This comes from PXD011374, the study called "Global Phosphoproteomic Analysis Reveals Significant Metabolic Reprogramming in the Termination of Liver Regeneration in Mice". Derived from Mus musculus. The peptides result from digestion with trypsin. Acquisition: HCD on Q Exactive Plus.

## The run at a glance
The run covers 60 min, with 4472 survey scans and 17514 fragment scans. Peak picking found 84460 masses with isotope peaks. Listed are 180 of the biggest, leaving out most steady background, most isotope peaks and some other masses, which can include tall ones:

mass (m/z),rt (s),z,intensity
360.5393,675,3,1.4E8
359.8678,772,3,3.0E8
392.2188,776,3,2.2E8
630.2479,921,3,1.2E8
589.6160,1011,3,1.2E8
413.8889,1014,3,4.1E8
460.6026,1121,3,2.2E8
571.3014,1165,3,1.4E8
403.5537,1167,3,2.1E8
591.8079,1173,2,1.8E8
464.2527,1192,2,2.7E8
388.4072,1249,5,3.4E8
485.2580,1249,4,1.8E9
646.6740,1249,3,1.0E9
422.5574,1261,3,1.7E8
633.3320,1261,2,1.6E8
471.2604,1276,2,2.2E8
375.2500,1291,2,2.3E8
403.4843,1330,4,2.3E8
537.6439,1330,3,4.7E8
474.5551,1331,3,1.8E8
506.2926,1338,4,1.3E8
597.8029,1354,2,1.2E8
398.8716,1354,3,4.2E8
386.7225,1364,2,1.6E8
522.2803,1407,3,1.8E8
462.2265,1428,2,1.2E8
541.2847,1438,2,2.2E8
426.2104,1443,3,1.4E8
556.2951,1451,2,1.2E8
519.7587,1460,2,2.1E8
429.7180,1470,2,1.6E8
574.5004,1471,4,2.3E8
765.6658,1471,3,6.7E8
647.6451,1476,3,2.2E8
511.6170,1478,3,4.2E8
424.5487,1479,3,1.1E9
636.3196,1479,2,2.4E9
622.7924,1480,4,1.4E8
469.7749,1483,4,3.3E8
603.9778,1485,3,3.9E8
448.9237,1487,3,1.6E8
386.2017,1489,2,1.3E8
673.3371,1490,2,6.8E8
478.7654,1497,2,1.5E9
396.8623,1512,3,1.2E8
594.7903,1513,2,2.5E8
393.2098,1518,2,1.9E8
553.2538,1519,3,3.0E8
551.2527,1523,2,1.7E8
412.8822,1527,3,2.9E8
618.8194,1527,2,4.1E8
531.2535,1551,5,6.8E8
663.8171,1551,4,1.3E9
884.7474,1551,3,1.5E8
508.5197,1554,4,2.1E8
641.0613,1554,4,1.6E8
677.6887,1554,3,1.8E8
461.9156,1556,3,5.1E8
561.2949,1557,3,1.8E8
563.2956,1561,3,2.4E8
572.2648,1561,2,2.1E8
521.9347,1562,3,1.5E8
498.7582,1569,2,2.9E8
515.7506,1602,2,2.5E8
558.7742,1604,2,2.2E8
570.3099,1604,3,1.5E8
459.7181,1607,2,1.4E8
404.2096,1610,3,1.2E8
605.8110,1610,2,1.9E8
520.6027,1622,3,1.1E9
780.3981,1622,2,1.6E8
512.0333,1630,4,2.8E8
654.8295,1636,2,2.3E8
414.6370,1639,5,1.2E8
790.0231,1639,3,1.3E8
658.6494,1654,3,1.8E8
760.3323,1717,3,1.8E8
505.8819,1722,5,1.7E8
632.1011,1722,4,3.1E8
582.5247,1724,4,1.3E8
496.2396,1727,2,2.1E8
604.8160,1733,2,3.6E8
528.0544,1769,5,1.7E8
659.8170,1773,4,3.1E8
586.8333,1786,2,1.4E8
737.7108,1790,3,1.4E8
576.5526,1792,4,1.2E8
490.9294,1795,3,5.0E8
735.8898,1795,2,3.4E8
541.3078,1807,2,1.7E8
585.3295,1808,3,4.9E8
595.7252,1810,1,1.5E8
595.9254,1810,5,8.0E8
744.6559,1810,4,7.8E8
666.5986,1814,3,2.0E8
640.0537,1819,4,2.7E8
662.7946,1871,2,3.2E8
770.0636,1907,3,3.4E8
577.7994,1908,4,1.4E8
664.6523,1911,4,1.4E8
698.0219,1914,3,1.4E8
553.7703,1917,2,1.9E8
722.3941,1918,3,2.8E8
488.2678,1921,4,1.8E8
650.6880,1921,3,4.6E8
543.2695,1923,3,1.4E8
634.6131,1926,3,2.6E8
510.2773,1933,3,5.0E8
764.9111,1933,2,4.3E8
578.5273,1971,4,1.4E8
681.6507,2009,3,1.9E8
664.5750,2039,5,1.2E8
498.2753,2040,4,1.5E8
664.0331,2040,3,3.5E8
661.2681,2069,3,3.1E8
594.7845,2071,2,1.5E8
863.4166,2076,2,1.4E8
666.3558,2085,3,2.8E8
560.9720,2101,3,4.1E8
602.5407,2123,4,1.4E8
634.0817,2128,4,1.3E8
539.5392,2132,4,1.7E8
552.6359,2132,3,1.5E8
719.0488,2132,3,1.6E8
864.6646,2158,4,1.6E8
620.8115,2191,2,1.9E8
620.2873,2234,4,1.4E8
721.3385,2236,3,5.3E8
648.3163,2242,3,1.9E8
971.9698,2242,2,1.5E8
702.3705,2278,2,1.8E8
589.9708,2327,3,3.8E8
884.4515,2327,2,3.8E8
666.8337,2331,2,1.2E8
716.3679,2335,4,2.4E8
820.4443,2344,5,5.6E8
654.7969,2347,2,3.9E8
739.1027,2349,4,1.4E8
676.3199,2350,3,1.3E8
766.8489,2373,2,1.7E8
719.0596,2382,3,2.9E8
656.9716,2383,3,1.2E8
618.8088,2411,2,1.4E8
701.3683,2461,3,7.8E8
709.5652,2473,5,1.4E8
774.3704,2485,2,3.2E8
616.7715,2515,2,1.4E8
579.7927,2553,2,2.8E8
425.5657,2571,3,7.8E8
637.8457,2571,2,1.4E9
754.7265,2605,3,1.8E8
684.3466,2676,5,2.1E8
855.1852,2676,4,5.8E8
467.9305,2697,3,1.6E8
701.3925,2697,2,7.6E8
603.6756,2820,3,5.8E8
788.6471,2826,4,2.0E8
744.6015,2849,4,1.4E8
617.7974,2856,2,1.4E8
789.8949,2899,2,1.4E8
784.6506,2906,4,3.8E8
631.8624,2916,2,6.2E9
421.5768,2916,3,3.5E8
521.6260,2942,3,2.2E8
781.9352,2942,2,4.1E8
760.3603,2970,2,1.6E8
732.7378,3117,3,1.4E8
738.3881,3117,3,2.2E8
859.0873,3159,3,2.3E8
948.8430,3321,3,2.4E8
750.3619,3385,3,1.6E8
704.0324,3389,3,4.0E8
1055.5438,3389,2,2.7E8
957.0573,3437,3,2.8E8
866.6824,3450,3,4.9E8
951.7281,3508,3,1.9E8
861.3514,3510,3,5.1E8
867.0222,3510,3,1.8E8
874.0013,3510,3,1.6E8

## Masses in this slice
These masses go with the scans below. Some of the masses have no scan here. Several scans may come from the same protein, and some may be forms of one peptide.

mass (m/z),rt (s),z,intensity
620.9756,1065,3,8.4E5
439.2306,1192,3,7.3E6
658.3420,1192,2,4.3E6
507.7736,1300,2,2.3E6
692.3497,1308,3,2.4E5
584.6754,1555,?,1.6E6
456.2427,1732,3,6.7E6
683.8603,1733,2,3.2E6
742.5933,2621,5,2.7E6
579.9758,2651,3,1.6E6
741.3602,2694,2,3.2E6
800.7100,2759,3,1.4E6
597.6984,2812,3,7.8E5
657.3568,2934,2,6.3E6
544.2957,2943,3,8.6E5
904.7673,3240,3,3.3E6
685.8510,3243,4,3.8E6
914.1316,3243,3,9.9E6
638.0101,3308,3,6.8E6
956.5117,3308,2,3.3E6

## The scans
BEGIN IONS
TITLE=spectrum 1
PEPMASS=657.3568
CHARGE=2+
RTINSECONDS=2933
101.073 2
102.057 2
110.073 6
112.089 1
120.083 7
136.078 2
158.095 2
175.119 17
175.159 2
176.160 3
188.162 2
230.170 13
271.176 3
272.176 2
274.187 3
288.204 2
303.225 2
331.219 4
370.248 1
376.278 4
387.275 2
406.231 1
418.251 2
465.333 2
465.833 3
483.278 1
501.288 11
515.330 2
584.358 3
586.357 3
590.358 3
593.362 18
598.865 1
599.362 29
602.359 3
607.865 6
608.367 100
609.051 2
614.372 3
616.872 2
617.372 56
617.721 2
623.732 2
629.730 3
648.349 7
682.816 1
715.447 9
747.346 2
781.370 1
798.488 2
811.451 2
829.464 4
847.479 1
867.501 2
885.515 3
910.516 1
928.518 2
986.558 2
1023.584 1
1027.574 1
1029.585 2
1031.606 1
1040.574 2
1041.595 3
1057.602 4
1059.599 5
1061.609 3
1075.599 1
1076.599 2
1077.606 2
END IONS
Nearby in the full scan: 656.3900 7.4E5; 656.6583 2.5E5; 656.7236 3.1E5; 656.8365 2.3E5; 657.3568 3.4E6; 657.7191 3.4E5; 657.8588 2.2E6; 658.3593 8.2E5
Peptide call: (+229.16)-TST(+79.97)LSQVLR
P(correct): 98%
Source protein: Protein FAM114A2 (Fam114a2, Q8VE88)
Peak identities: {"immonium R-NH3": 112.089, "y1-NH3": 158.095, "y1": 175.119, "cleaved tag": 230.170, "y2-NH3": 271.176, "y2": 288.204, "a1": 303.225, "b1": 331.219, "y3-NH3": 370.248, "y3": 387.275, "b2": 418.251, "b3-H3PO4": 501.288, "y4": 515.330, "y5-H2O": 584.358, "y5": 602.359, "precursor-H3PO4++": 608.367, "b4-H3PO4": 614.372, "precursor-H2O++": 648.349, "y6": 715.447, "b5-H2O": 781.370, "y7-H3PO4": 798.488, "b6-H3PO4": 829.464, "y8-H3PO4": 885.515}

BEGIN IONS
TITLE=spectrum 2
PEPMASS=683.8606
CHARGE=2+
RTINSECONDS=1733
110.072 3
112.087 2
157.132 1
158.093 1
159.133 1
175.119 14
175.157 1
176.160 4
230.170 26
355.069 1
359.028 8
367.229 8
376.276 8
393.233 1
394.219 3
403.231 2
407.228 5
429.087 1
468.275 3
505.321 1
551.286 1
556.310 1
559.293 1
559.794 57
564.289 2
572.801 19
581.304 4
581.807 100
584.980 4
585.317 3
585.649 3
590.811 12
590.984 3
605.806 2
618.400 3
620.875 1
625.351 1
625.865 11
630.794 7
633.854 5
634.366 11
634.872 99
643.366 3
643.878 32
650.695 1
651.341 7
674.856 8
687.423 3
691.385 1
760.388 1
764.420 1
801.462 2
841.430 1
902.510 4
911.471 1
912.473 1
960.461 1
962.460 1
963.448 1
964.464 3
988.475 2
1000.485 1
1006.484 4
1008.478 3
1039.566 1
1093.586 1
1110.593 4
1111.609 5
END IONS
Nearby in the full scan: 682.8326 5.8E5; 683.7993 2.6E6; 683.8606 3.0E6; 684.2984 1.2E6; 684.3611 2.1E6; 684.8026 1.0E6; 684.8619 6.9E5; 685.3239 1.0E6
Peptide call: (+229.16)-HTNS(+79.97)LEK(+229.16)
P(correct): 99%
Source protein: ATP-binding cassette sub-family C member 3 (Abcc3, B2RX12)
Peak identities: {"immonium H": 110.072, "cleaved tag": 230.170, "b1": 367.229, "y1": 376.276, "b2": 468.275, "y2": 505.321, "y3": 618.400, "precursor-H3PO4++": 634.872, "b4-H3PO4": 651.341, "precursor-H2O++": 674.856, "y4-H3PO4": 687.423, "b5-H3PO4": 764.420, "y5-H3PO4": 801.462, "y6-H3PO4": 902.510, "y6": 1000.485}

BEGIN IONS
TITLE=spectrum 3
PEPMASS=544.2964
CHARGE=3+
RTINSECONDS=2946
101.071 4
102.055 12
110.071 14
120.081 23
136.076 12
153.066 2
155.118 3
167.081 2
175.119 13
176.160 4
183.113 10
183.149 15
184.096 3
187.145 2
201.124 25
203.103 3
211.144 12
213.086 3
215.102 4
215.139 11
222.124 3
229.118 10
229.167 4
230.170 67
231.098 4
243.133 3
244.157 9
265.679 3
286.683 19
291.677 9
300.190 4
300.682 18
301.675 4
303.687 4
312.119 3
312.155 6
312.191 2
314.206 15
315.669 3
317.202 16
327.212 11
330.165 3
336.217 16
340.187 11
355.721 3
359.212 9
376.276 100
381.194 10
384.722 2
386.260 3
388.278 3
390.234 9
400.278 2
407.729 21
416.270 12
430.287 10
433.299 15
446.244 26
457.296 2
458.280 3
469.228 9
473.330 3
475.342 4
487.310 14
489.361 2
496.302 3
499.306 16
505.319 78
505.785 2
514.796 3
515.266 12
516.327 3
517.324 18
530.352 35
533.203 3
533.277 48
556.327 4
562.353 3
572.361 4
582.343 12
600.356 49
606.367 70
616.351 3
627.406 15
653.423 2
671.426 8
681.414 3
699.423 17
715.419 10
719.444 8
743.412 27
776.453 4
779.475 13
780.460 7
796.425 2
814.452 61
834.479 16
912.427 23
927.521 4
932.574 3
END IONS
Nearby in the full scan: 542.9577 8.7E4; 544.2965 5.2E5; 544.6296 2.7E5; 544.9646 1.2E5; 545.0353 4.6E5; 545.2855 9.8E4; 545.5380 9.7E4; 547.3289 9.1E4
Peptide call: (+229.16)-SIST(+79.97)VDLTEK(+229.16)
P(correct): 55%
Competing matches: (+229.16)-SIS(+79.97)TVDLTEK(+229.16) - 45%
Source protein: BAR/IMD domain-containing adapter protein 2-like 1 (Baiap2l1, Q9DBJ3)
Peak identities for the first candidate: {"immonium E": 102.055, "internal-IS-H2O": 183.113, "internal-LT-CO": 187.145, "internal-IS": 201.124, "internal-TE-CO": 203.103, "internal-TE-H2O": 213.086, "internal-VD": 215.102, "internal-LT": 215.139, "internal-DL": 229.118, "cleaved tag": 230.170, "internal-TE": 231.098, "y2-H2O++": 244.157, "y3++": 303.687, "internal-DLT-H2O": 312.155, "b1": 317.202, "internal-DLT": 330.165, "y1": 376.276, "b2": 430.287, "y2-H2O": 487.310, "b3-H2O": 499.306, "y2": 505.319, "b3": 517.324, "b4-H3PO4": 600.356, "y3": 606.367, "b5-H3PO4": 699.423, "y4": 719.444, "b6-H3PO4": 814.452, "y5": 834.479, "b6": 912.427}

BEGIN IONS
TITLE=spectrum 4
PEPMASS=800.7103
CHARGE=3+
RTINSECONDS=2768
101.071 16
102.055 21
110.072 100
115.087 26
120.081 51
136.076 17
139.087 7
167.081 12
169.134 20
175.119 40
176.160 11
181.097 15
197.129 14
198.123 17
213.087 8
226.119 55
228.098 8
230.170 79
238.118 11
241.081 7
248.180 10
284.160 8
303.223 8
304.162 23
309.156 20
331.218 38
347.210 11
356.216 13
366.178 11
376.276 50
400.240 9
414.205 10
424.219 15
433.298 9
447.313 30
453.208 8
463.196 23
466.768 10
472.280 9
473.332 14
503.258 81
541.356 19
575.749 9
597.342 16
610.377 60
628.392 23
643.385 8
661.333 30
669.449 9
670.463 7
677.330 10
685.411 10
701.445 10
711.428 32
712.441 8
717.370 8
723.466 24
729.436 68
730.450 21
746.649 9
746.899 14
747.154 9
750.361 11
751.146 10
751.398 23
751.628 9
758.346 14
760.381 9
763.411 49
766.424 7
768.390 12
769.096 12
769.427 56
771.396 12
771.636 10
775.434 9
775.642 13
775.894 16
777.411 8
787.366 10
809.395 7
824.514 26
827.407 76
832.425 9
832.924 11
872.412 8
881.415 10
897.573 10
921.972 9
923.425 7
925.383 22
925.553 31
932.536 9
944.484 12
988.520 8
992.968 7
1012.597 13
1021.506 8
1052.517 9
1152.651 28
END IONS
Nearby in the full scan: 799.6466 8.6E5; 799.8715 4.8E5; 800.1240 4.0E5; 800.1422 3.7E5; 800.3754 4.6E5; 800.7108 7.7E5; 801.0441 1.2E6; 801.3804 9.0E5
Peptide call: (+229.16)-TPISTPVSGT(+79.97)PQPS(+79.97)PM(+15.99)IER
P(correct): 90%
Competing matches: (+229.16)-TPISTPVS(+79.97)GTPQPS(+79.97)PM(+15.99)IER - 5%
Source protein: BAR/IMD domain-containing adapter protein 2-like 1 (Baiap2l1, Q9DBJ3)
Peak identities for the first candidate: {"immonium Q": 101.071, "immonium E": 102.055, "y1": 175.119, "cleaved tag": 230.170, "internal-PVS": 284.160, "a1": 303.223, "y2": 304.162, "b1": 331.218, "y7-H3PO4++": 414.205, "y7++": 463.196, "b3": 541.356, "y9++": 575.749, "b4-H2O": 610.377, "b4": 628.392, "y5": 661.333, "a5": 701.445, "b5-H2O": 711.428, "b5": 729.436, "y14-H3PO4++": 787.366, "y7-H3PO4": 827.407, "y7": 925.383, "b7": 925.553, "b8": 1012.597, "y9-H3PO4": 1052.517, "b10-H3PO4": 1152.651}

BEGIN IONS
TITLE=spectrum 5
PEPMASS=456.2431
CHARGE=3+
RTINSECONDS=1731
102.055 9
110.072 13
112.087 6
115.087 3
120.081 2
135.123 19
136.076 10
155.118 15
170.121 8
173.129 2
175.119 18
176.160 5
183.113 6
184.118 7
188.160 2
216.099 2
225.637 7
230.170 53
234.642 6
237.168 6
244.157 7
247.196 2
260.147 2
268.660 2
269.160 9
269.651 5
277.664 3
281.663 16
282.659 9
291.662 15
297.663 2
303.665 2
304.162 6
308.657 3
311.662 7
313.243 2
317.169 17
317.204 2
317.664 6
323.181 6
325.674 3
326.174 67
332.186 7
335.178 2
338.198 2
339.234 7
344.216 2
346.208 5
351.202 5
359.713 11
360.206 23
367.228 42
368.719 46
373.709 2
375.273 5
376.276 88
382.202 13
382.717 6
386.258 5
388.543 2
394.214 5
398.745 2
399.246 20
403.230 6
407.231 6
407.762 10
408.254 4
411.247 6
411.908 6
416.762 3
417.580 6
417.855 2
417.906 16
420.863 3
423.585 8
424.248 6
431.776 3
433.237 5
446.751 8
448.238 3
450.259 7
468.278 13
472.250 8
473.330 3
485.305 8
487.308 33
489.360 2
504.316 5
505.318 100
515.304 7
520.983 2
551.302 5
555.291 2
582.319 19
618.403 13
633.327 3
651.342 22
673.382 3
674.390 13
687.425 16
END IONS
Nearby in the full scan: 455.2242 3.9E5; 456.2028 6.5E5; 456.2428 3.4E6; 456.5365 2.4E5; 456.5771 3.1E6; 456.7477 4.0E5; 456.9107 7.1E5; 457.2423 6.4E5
The same neutral mass as scan 2, in a different charge state and at about the same time. Shared peaks include scan 2's b1, b2, y1, y2 and y3.
Peptide call: (+229.16)-HTNS(+79.97)LEK(+229.16)
P(correct): 98%
Source protein: ATP-binding cassette sub-family C member 3 (Abcc3, B2RX12)
Peak identities: {"immonium E": 102.055, "immonium H": 110.072, "b1++": 184.118, "internal-TN": 216.099, "b2-H2O++": 225.637, "cleaved tag": 230.170, "b2++": 234.642, "y2-H2O++": 244.157, "b3-H2O++": 282.659, "b3++": 291.662, "b4-H3PO4++": 326.174, "a1": 339.234, "y4-H3PO4++": 344.216, "b1": 367.228, "y1": 376.276, "b5-H3PO4++": 382.717, "precursor-H3PO4+++": 423.585, "b2": 468.278, "y2-H2O": 487.308, "y2": 505.318, "b3": 582.319, "y3": 618.403, "b4-H3PO4": 651.342, "y4-H3PO4": 687.425}

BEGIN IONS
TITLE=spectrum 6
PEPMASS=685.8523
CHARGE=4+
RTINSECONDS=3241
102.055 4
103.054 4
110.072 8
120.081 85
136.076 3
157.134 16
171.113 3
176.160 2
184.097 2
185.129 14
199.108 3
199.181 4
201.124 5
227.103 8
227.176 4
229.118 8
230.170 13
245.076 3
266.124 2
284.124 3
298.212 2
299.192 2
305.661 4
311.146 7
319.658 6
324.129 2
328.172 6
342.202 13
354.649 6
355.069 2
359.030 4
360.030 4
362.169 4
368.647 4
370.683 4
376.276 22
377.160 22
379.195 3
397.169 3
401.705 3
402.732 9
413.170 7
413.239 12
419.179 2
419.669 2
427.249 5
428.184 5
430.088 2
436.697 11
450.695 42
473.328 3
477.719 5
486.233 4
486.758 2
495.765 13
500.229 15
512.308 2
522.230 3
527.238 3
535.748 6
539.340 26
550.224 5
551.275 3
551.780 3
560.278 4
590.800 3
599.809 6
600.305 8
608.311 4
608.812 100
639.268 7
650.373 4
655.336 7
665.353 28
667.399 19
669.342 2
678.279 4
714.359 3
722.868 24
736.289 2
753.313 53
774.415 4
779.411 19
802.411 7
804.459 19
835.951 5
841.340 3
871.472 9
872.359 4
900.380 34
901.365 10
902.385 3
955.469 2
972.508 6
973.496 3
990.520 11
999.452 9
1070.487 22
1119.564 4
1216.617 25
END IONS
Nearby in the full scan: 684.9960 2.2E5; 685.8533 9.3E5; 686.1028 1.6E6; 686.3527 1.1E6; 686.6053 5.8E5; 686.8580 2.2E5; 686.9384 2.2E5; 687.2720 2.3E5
Peptide call: (+229.16)-S(+79.97)QNNFVAILDLPEGEHQYK(+229.16)
P(correct): 99%
Source protein: 5'-AMP-activated protein kinase subunit beta-1 (Prkab1, Q9R078)
Peak identities: {"immonium E": 102.055, "immonium H": 110.072, "immonium F": 120.081, "immonium Y": 136.076, "internal-AI-CO": 157.134, "internal-VA": 171.113, "internal-AI": 185.129, "internal-PE-CO": 199.108, "internal-IL-CO": 199.181, "internal-LD-CO": 201.124, "internal-PE": 227.103, "internal-IL": 227.176, "internal-LD": 229.118, "cleaved tag": 230.170, "internal-HQ": 266.124, "internal-PEG": 284.124, "internal-AIL": 298.212, "internal-GEH": 324.129, "internal-ILD": 342.202, "y1": 376.276, "b1": 397.169, "y4++": 402.732, "internal-PEGE": 413.170, "internal-AILD": 413.239, "b2-H3PO4": 427.249, "y6-H2O++": 486.758, "y6++": 495.765, "y2": 539.340, "internal-PEGEH": 550.224, "y7-H2O++": 551.275, "y7-H2O++ isotope": 551.780, "y8-H2O++": 599.809, "y8-NH3++": 600.305, "y8++": 608.812, "b3": 639.268, "y3-NH3": 650.373, "b4-H3PO4": 655.336, "y9++": 665.353, "y3": 667.399, "y10-NH3++": 714.359, "y10++": 722.868, "b4-NH3": 736.289, "b4": 753.313, "y11++": 779.411, "b5-H3PO4": 802.411, "y4": 804.459, "y12++": 835.951, "y13++": 871.472, "b5": 900.380, "b7-H3PO4": 972.508, "y6-NH3": 973.496, "y6": 990.520, "b6": 999.452, "b7": 1070.487, "y7": 1119.564, "y8": 1216.617}

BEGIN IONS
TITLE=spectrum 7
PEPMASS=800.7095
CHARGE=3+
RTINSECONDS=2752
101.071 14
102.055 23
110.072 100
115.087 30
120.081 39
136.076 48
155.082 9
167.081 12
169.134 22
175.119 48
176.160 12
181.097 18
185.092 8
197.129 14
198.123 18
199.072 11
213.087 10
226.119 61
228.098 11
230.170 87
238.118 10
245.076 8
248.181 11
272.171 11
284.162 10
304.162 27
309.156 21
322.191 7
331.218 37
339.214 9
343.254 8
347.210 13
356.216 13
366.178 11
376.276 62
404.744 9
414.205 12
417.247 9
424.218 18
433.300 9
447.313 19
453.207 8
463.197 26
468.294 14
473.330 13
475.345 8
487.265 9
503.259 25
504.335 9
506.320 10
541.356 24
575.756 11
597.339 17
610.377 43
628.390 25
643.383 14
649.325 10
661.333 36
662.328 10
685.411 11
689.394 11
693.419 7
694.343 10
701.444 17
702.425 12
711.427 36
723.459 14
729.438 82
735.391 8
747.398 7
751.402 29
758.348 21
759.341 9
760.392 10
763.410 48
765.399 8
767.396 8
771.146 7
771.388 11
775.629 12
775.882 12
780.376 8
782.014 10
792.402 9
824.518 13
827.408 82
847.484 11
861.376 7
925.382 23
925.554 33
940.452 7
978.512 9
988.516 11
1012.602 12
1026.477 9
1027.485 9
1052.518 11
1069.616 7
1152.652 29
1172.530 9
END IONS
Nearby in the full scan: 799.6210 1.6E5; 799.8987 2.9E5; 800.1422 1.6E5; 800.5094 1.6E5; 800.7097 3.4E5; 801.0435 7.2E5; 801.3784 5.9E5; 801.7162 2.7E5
Same precursor as scan 4 and at about the same time. The peaks in common include that scan's b7, b8, y1, y2, y5, y7, y7++ and y9++.
Peptide call: (+229.16)-TPISTPVSGT(+79.97)PQPS(+79.97)PM(+15.99)IER
P(correct): 95%
Source protein: BAR/IMD domain-containing adapter protein 2-like 1 (Baiap2l1, Q9DBJ3)
Peak identities: {"immonium Q": 101.071, "immonium E": 102.055, "y1": 175.119, "cleaved tag": 230.170, "internal-PVS": 284.162, "y2": 304.162, "b1": 331.218, "y7-H3PO4++": 414.205, "y3": 417.247, "y7++": 463.197, "b3": 541.356, "y9++": 575.756, "y5-CH4SO": 597.339, "b4-H2O": 610.377, "b4": 628.390, "y5": 661.333, "a5": 701.444, "b5-H2O": 711.427, "b5": 729.438, "y7-H3PO4": 827.408, "y7": 925.382, "b7": 925.554, "b8": 1012.602, "y9-H3PO4": 1052.518, "b9": 1069.616, "b10-H3PO4": 1152.652}

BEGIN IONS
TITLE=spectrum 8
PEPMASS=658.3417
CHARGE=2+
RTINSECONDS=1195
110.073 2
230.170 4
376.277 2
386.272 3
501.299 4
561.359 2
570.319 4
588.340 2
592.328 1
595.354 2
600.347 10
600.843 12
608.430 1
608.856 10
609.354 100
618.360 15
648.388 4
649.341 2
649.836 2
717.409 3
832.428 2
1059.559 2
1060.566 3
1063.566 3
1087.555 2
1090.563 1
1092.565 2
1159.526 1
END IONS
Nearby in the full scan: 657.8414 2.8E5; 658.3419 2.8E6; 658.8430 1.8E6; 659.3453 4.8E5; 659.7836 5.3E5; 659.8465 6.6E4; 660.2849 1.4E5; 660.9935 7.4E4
Peptide call: (+229.16)-RDS(+79.97)SGGAK(+229.16)
P(correct): 90%
Competing matches: (+229.16)-RDSS(+79.97)GGAK(+229.16) - 5%
Source protein: 5'-AMP-activated protein kinase subunit beta-1 (Prkab1, Q9R078)
Peak identities for the first candidate: {"cleaved tag": 230.170, "y1": 376.277, "b1": 386.272, "b2": 501.299, "y4": 561.359, "b3-H3PO4": 570.319, "precursor-H3PO4++": 609.354, "y5": 648.388, "precursor-H2O++": 649.341, "precursor-NH3++": 649.836, "y6-H3PO4": 717.409}

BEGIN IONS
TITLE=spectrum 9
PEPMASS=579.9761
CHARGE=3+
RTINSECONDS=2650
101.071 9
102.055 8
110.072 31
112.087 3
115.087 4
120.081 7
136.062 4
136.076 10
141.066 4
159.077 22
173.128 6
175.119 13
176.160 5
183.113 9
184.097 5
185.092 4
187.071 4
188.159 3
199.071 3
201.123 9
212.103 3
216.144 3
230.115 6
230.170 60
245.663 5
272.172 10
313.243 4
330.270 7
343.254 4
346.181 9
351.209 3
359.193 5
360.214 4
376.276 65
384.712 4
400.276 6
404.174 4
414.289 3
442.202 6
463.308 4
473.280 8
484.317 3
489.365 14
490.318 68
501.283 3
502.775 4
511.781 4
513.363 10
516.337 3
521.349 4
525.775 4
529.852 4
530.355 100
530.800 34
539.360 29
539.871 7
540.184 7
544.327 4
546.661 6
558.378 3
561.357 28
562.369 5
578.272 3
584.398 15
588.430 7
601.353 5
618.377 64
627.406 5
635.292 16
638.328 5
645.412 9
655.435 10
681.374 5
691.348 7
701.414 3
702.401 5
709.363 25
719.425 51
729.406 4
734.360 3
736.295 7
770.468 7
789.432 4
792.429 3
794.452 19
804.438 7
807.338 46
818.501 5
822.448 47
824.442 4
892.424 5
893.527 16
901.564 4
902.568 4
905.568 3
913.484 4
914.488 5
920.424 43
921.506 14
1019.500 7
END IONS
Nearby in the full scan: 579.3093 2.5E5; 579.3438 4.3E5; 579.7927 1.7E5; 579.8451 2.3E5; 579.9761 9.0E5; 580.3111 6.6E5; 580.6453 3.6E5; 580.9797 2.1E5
Peptide call: (+42.01)-S(+79.97)SSRPVALVTGANK(+229.16)
P(correct): 45%
Competing matches: (+42.01)-SS(+79.97)SRPVALVTGANK(+229.16) - 30%; (+42.01)-SSS(+79.97)RPVALVTGANK(+229.16) - 20%
Source protein: Carbonyl reductase [NADPH] 1 (Cbr1, P48758)
Peak identities for the first candidate: {"immonium R-NH3": 112.087, "internal-TG-H2O": 141.066, "internal-TG": 159.077, "internal-VT-CO": 173.128, "internal-VT-H2O": 183.113, "b2-H3PO4": 199.071, "internal-VT": 201.123, "internal-TGA-H2O": 212.103, "internal-TGA": 230.115, "cleaved tag": 230.170, "y2++": 245.663, "y5-H2O++": 351.209, "y5++": 360.214, "y1": 376.276, "b7++": 404.174, "b4-H3PO4": 442.202, "y2": 490.318, "b10-H3PO4++": 511.781, "b4": 540.184, "y3-NH3": 544.327, "y3": 561.357, "y4-NH3": 601.353, "y4": 618.377, "b6-H3PO4": 638.328, "y5-H2O": 701.414, "y5-NH3": 702.401, "b7-H3PO4": 709.363, "y5": 719.425, "b6": 736.295, "b7": 807.338, "y6": 818.501, "b8-H3PO4": 822.448, "a8": 892.424, "b8": 920.424, "b9-H3PO4": 921.506, "b9": 1019.500}

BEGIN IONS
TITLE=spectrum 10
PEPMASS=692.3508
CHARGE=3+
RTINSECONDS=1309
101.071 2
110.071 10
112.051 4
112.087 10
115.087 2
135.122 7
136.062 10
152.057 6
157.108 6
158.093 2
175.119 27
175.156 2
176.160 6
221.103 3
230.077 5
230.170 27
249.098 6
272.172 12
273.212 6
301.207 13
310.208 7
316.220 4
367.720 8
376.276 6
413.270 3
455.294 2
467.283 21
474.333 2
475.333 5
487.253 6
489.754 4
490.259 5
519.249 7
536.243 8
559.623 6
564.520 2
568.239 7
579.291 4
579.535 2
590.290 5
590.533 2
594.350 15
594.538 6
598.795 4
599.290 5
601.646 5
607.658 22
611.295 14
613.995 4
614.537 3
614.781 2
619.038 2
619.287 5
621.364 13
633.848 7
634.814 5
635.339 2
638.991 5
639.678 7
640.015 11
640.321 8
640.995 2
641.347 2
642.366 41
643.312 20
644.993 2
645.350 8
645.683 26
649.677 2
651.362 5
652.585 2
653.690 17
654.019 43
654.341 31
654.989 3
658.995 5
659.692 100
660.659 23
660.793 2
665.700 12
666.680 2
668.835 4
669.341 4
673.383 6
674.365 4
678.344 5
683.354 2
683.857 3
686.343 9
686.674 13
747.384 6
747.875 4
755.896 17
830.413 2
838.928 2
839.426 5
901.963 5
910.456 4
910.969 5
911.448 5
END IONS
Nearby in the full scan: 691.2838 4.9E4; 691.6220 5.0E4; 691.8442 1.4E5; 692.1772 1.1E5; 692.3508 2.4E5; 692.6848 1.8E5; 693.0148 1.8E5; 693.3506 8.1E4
Peptide call: unassigned

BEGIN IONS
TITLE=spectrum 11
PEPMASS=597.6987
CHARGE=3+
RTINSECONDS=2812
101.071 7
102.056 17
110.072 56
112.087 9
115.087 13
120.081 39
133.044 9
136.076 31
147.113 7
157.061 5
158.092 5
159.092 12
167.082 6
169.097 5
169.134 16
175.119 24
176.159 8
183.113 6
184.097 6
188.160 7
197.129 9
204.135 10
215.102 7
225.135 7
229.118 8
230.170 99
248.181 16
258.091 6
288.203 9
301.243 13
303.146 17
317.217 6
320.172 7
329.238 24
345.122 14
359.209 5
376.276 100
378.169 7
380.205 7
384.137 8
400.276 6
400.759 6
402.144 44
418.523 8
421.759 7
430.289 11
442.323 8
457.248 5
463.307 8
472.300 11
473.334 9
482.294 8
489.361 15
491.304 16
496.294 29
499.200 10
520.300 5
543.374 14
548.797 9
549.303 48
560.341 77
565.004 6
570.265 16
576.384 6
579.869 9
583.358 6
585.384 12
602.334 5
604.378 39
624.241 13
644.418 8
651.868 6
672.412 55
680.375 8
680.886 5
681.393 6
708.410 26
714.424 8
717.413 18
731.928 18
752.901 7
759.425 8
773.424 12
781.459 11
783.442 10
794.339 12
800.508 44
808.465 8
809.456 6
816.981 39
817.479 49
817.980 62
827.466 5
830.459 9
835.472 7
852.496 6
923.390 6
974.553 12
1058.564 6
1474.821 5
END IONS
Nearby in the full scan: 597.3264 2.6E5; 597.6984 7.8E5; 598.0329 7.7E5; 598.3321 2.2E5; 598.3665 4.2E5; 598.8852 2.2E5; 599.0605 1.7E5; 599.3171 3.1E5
Peptide call: (+229.16)-VTLEYRPVIDK(+229.16)
P(correct): 99%
Source protein: Succinate dehydrogenase [ubiquinone] flavoprotein subunit, mitochondrial (Sdha, Q8K2B3)
Peak identities: {"immonium E": 102.056, "immonium R-NH3": 112.087, "immonium Y": 136.076, "cleaved tag": 230.170, "a1": 301.243, "b1": 329.238, "y1": 376.276, "y5++": 400.759, "b2": 430.289, "y2": 491.304, "b6++": 496.294, "b3": 543.374, "y7++": 560.341, "a4": 644.418, "b4": 672.412, "b10++": 708.410, "y10++": 731.928, "y5": 800.508, "b5-H2O": 817.479, "b5": 835.472, "b6-NH3": 974.553}

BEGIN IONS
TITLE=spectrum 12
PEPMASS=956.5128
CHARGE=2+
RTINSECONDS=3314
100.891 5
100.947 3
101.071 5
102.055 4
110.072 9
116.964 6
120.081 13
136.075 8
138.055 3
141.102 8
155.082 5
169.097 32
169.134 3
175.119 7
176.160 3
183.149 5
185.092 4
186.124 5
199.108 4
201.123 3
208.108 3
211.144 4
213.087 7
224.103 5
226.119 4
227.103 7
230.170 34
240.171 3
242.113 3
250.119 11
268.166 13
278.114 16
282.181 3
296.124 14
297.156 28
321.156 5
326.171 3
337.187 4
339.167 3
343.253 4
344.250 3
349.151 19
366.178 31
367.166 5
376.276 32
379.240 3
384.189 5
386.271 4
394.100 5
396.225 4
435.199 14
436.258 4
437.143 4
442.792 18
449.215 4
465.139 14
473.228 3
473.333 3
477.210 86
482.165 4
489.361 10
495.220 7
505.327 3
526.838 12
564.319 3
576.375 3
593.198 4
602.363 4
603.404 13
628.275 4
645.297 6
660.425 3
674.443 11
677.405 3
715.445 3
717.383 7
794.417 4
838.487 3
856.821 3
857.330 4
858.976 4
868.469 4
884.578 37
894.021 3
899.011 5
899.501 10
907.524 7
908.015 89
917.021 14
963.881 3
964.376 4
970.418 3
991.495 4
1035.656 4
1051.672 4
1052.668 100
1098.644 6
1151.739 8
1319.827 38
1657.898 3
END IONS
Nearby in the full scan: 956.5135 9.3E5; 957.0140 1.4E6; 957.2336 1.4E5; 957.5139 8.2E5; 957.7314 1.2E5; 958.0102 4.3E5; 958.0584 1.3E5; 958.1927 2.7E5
Peptide call: (+42.01)-SS(+79.97)PAQPAVPAPLANLK(+229.16)
P(correct): 90%
Competing matches: (+42.01)-S(+79.97)SPAQPAVPAPLANLK(+229.16) - 5%
Source protein: Aldehyde dehydrogenase, cytosolic 1 (Aldh1a7, O35945)
Peak identities for the first candidate: {"immonium Q": 101.071, "a1": 102.055, "cleaved tag": 230.170, "internal-PAV": 268.166, "internal-APL": 282.181, "b3-H3PO4": 296.124, "internal-PAQ": 297.156, "b4-H3PO4": 367.166, "y1": 376.276, "b3": 394.100, "internal-QPAV": 396.225, "internal-PAVPA": 436.258, "a4": 437.143, "b4": 465.139, "y2": 489.361, "b5-H3PO4": 495.220, "y8++": 526.838, "internal-PAQPAV": 564.319, "y9++": 576.375, "b5": 593.198, "y3": 603.404, "y4": 674.443, "y6": 884.578, "precursor-H3PO4++": 907.524, "y8": 1052.668, "y9": 1151.739, "y11": 1319.827}

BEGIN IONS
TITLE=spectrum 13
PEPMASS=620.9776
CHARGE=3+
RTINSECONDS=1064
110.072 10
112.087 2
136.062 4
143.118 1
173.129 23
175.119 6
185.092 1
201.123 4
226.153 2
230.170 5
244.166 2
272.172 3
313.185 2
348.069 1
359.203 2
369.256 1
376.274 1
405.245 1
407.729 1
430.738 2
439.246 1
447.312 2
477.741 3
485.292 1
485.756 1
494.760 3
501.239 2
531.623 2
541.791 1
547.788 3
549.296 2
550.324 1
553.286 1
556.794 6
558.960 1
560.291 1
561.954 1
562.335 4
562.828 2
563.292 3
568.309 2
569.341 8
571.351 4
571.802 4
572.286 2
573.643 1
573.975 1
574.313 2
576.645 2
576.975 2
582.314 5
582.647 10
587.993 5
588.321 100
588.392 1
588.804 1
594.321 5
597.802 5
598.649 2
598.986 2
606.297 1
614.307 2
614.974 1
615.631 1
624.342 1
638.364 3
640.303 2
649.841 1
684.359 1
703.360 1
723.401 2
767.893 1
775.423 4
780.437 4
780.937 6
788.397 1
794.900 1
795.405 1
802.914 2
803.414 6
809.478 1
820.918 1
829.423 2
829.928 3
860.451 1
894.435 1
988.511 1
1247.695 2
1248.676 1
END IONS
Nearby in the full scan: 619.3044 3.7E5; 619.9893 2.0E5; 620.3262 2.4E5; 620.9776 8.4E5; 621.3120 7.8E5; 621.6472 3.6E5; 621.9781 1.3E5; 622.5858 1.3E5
Peptide call: unassigned

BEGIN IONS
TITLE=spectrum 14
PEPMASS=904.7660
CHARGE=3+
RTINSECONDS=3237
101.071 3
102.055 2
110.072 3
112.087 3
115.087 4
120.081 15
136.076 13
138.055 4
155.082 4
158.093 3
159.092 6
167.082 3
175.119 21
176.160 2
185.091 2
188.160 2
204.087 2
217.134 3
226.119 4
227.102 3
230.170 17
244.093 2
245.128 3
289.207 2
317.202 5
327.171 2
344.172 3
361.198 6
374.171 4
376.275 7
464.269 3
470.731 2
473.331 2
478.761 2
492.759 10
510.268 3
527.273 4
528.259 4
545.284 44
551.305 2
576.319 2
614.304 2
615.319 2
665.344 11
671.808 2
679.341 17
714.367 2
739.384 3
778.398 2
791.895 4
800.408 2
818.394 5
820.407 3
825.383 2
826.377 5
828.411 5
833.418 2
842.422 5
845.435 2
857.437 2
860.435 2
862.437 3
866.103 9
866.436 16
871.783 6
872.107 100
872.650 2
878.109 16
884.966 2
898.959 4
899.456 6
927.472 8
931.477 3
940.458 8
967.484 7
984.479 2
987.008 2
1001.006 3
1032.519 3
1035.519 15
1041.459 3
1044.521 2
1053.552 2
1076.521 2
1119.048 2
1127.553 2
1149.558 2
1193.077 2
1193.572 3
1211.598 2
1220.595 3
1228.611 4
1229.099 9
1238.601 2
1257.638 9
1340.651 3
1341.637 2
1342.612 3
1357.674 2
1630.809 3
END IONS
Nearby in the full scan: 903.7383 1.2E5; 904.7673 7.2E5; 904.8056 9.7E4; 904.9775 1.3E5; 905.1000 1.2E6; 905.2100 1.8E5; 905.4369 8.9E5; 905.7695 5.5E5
Peptide call: (+229.16)-SFSNYRPFEPQTLGFS(+79.97)PSWR
P(correct): 99%
Source protein: Selenide, water dikinase 2 (Sephs2, P97364)
Peak identities: {"immonium Q": 101.071, "immonium E": 102.055, "immonium R-NH3": 112.087, "immonium F": 120.081, "immonium Y": 136.076, "y1-NH3": 158.093, "immonium W": 159.092, "internal-PS-H2O": 167.082, "y1": 175.119, "internal-PS": 185.091, "internal-PF-CO": 217.134, "internal-PQ": 226.119, "internal-EP": 227.102, "cleaved tag": 230.170, "internal-PF": 245.128, "a1": 289.207, "b1": 317.202, "y2-NH3": 344.172, "y2": 361.198, "internal-PFE": 374.171, "b2": 464.269, "b6++": 492.759, "y4-H2O": 527.273, "y4-NH3": 528.259, "y4": 545.284, "b3": 551.305, "y5-H3PO4": 614.304, "b4": 665.344, "b9++": 679.341, "b11++": 791.895, "a5": 800.408, "y7-H3PO4": 818.394, "b5": 828.411, "b12-H2O++": 833.418, "b12++": 842.422, "precursor-H3PO4+++": 872.107, "b13++": 898.959, "b13++ isotope": 899.456, "b14++": 927.472, "y8-H3PO4": 931.477, "b6-NH3": 967.484, "b15++": 1001.006, "y9-H3PO4": 1032.519, "b16-H3PO4++": 1035.519, "b18-H3PO4++": 1127.553, "y19-H3PO4++": 1149.558, "b8-NH3": 1211.598, "b19-H3PO4++": 1220.595, "y11-H3PO4": 1257.638, "b9-NH3": 1340.651, "b9": 1357.674, "y14-H3PO4": 1630.809}

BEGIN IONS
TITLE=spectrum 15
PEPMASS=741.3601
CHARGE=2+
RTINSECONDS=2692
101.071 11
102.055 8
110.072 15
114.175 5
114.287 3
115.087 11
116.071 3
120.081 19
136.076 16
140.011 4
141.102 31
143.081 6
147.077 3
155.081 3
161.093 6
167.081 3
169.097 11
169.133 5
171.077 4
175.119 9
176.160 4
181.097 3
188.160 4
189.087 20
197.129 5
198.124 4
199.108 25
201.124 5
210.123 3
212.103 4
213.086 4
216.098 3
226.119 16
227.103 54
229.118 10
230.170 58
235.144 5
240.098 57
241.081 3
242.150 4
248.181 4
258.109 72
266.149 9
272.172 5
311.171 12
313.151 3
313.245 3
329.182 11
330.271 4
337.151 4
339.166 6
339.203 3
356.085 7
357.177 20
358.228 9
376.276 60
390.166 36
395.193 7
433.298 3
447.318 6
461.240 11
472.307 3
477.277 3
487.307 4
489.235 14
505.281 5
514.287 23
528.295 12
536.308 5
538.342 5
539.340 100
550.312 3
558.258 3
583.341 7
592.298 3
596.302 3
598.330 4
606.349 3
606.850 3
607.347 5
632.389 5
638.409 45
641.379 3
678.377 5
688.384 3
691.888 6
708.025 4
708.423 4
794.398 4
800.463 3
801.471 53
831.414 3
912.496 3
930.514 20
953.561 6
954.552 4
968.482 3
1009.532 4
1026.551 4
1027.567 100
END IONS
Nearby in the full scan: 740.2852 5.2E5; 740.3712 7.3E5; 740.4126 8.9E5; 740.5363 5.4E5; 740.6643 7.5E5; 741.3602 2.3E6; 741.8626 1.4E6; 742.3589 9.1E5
Peptide call: no peptide assigned

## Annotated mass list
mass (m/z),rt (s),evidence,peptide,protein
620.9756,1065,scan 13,unknown,-
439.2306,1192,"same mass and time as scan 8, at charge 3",(+229.16)-RDS(+79.97)SGGAK(+229.16) (site uncertain),Prkab1
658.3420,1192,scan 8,(+229.16)-RDS(+79.97)SGGAK(+229.16) (site uncertain),Prkab1
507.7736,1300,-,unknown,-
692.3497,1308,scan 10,unknown,-
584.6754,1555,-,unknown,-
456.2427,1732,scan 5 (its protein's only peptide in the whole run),(+229.16)-HTNS(+79.97)LEK(+229.16),Abcc3 (rests on one peptide)
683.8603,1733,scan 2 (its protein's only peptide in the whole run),(+229.16)-HTNS(+79.97)LEK(+229.16),Abcc3 (rests on one peptide)
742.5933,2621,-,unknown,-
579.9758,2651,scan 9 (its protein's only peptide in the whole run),(+42.01)-S(+79.97)SSRPVALVTGANK(+229.16) (site uncertain),Cbr1 (rests on one peptide)
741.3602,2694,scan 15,unknown,-
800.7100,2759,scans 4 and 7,(+229.16)-TPISTPVSGT(+79.97)PQPS(+79.97)PM(+15.99)IER,Baiap2l1
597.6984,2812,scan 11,(+229.16)-VTLEYRPVIDK(+229.16),Sdha
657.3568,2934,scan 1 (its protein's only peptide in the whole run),(+229.16)-TST(+79.97)LSQVLR,Fam114a2 (rests on one peptide)
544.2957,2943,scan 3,(+229.16)-SIST(+79.97)VDLTEK(+229.16) (site uncertain),Baiap2l1
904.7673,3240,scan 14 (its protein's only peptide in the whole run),(+229.16)-SFSNYRPFEPQTLGFS(+79.97)PSWR,Sephs2 (rests on one peptide)
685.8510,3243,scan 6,(+229.16)-S(+79.97)QNNFVAILDLPEGEHQYK(+229.16),Prkab1
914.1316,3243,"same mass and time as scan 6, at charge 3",(+229.16)-S(+79.97)QNNFVAILDLPEGEHQYK(+229.16),Prkab1
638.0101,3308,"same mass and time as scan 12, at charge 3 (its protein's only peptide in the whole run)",(+42.01)-SS(+79.97)PAQPAVPAPLANLK(+229.16) (site uncertain),Aldh1a7 (rests on one peptide)
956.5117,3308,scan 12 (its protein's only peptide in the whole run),(+42.01)-SS(+79.97)PAQPAVPAPLANLK(+229.16) (site uncertain),Aldh1a7 (rests on one peptide)

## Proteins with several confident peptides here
- Scans 3, 4 and 7: 2 peptides of BAR/IMD domain-containing adapter protein 2-like 1 (Baiap2l1, Q9DBJ3). These scans cover residues 248-266 and 419-428 of its 514 residues.
- Scans 6 and 8: 2 peptides of 5'-AMP-activated protein kinase subunit beta-1 (Prkab1, Q9R078). These scans cover residues 22-29 and 108-126 of its 270 residues.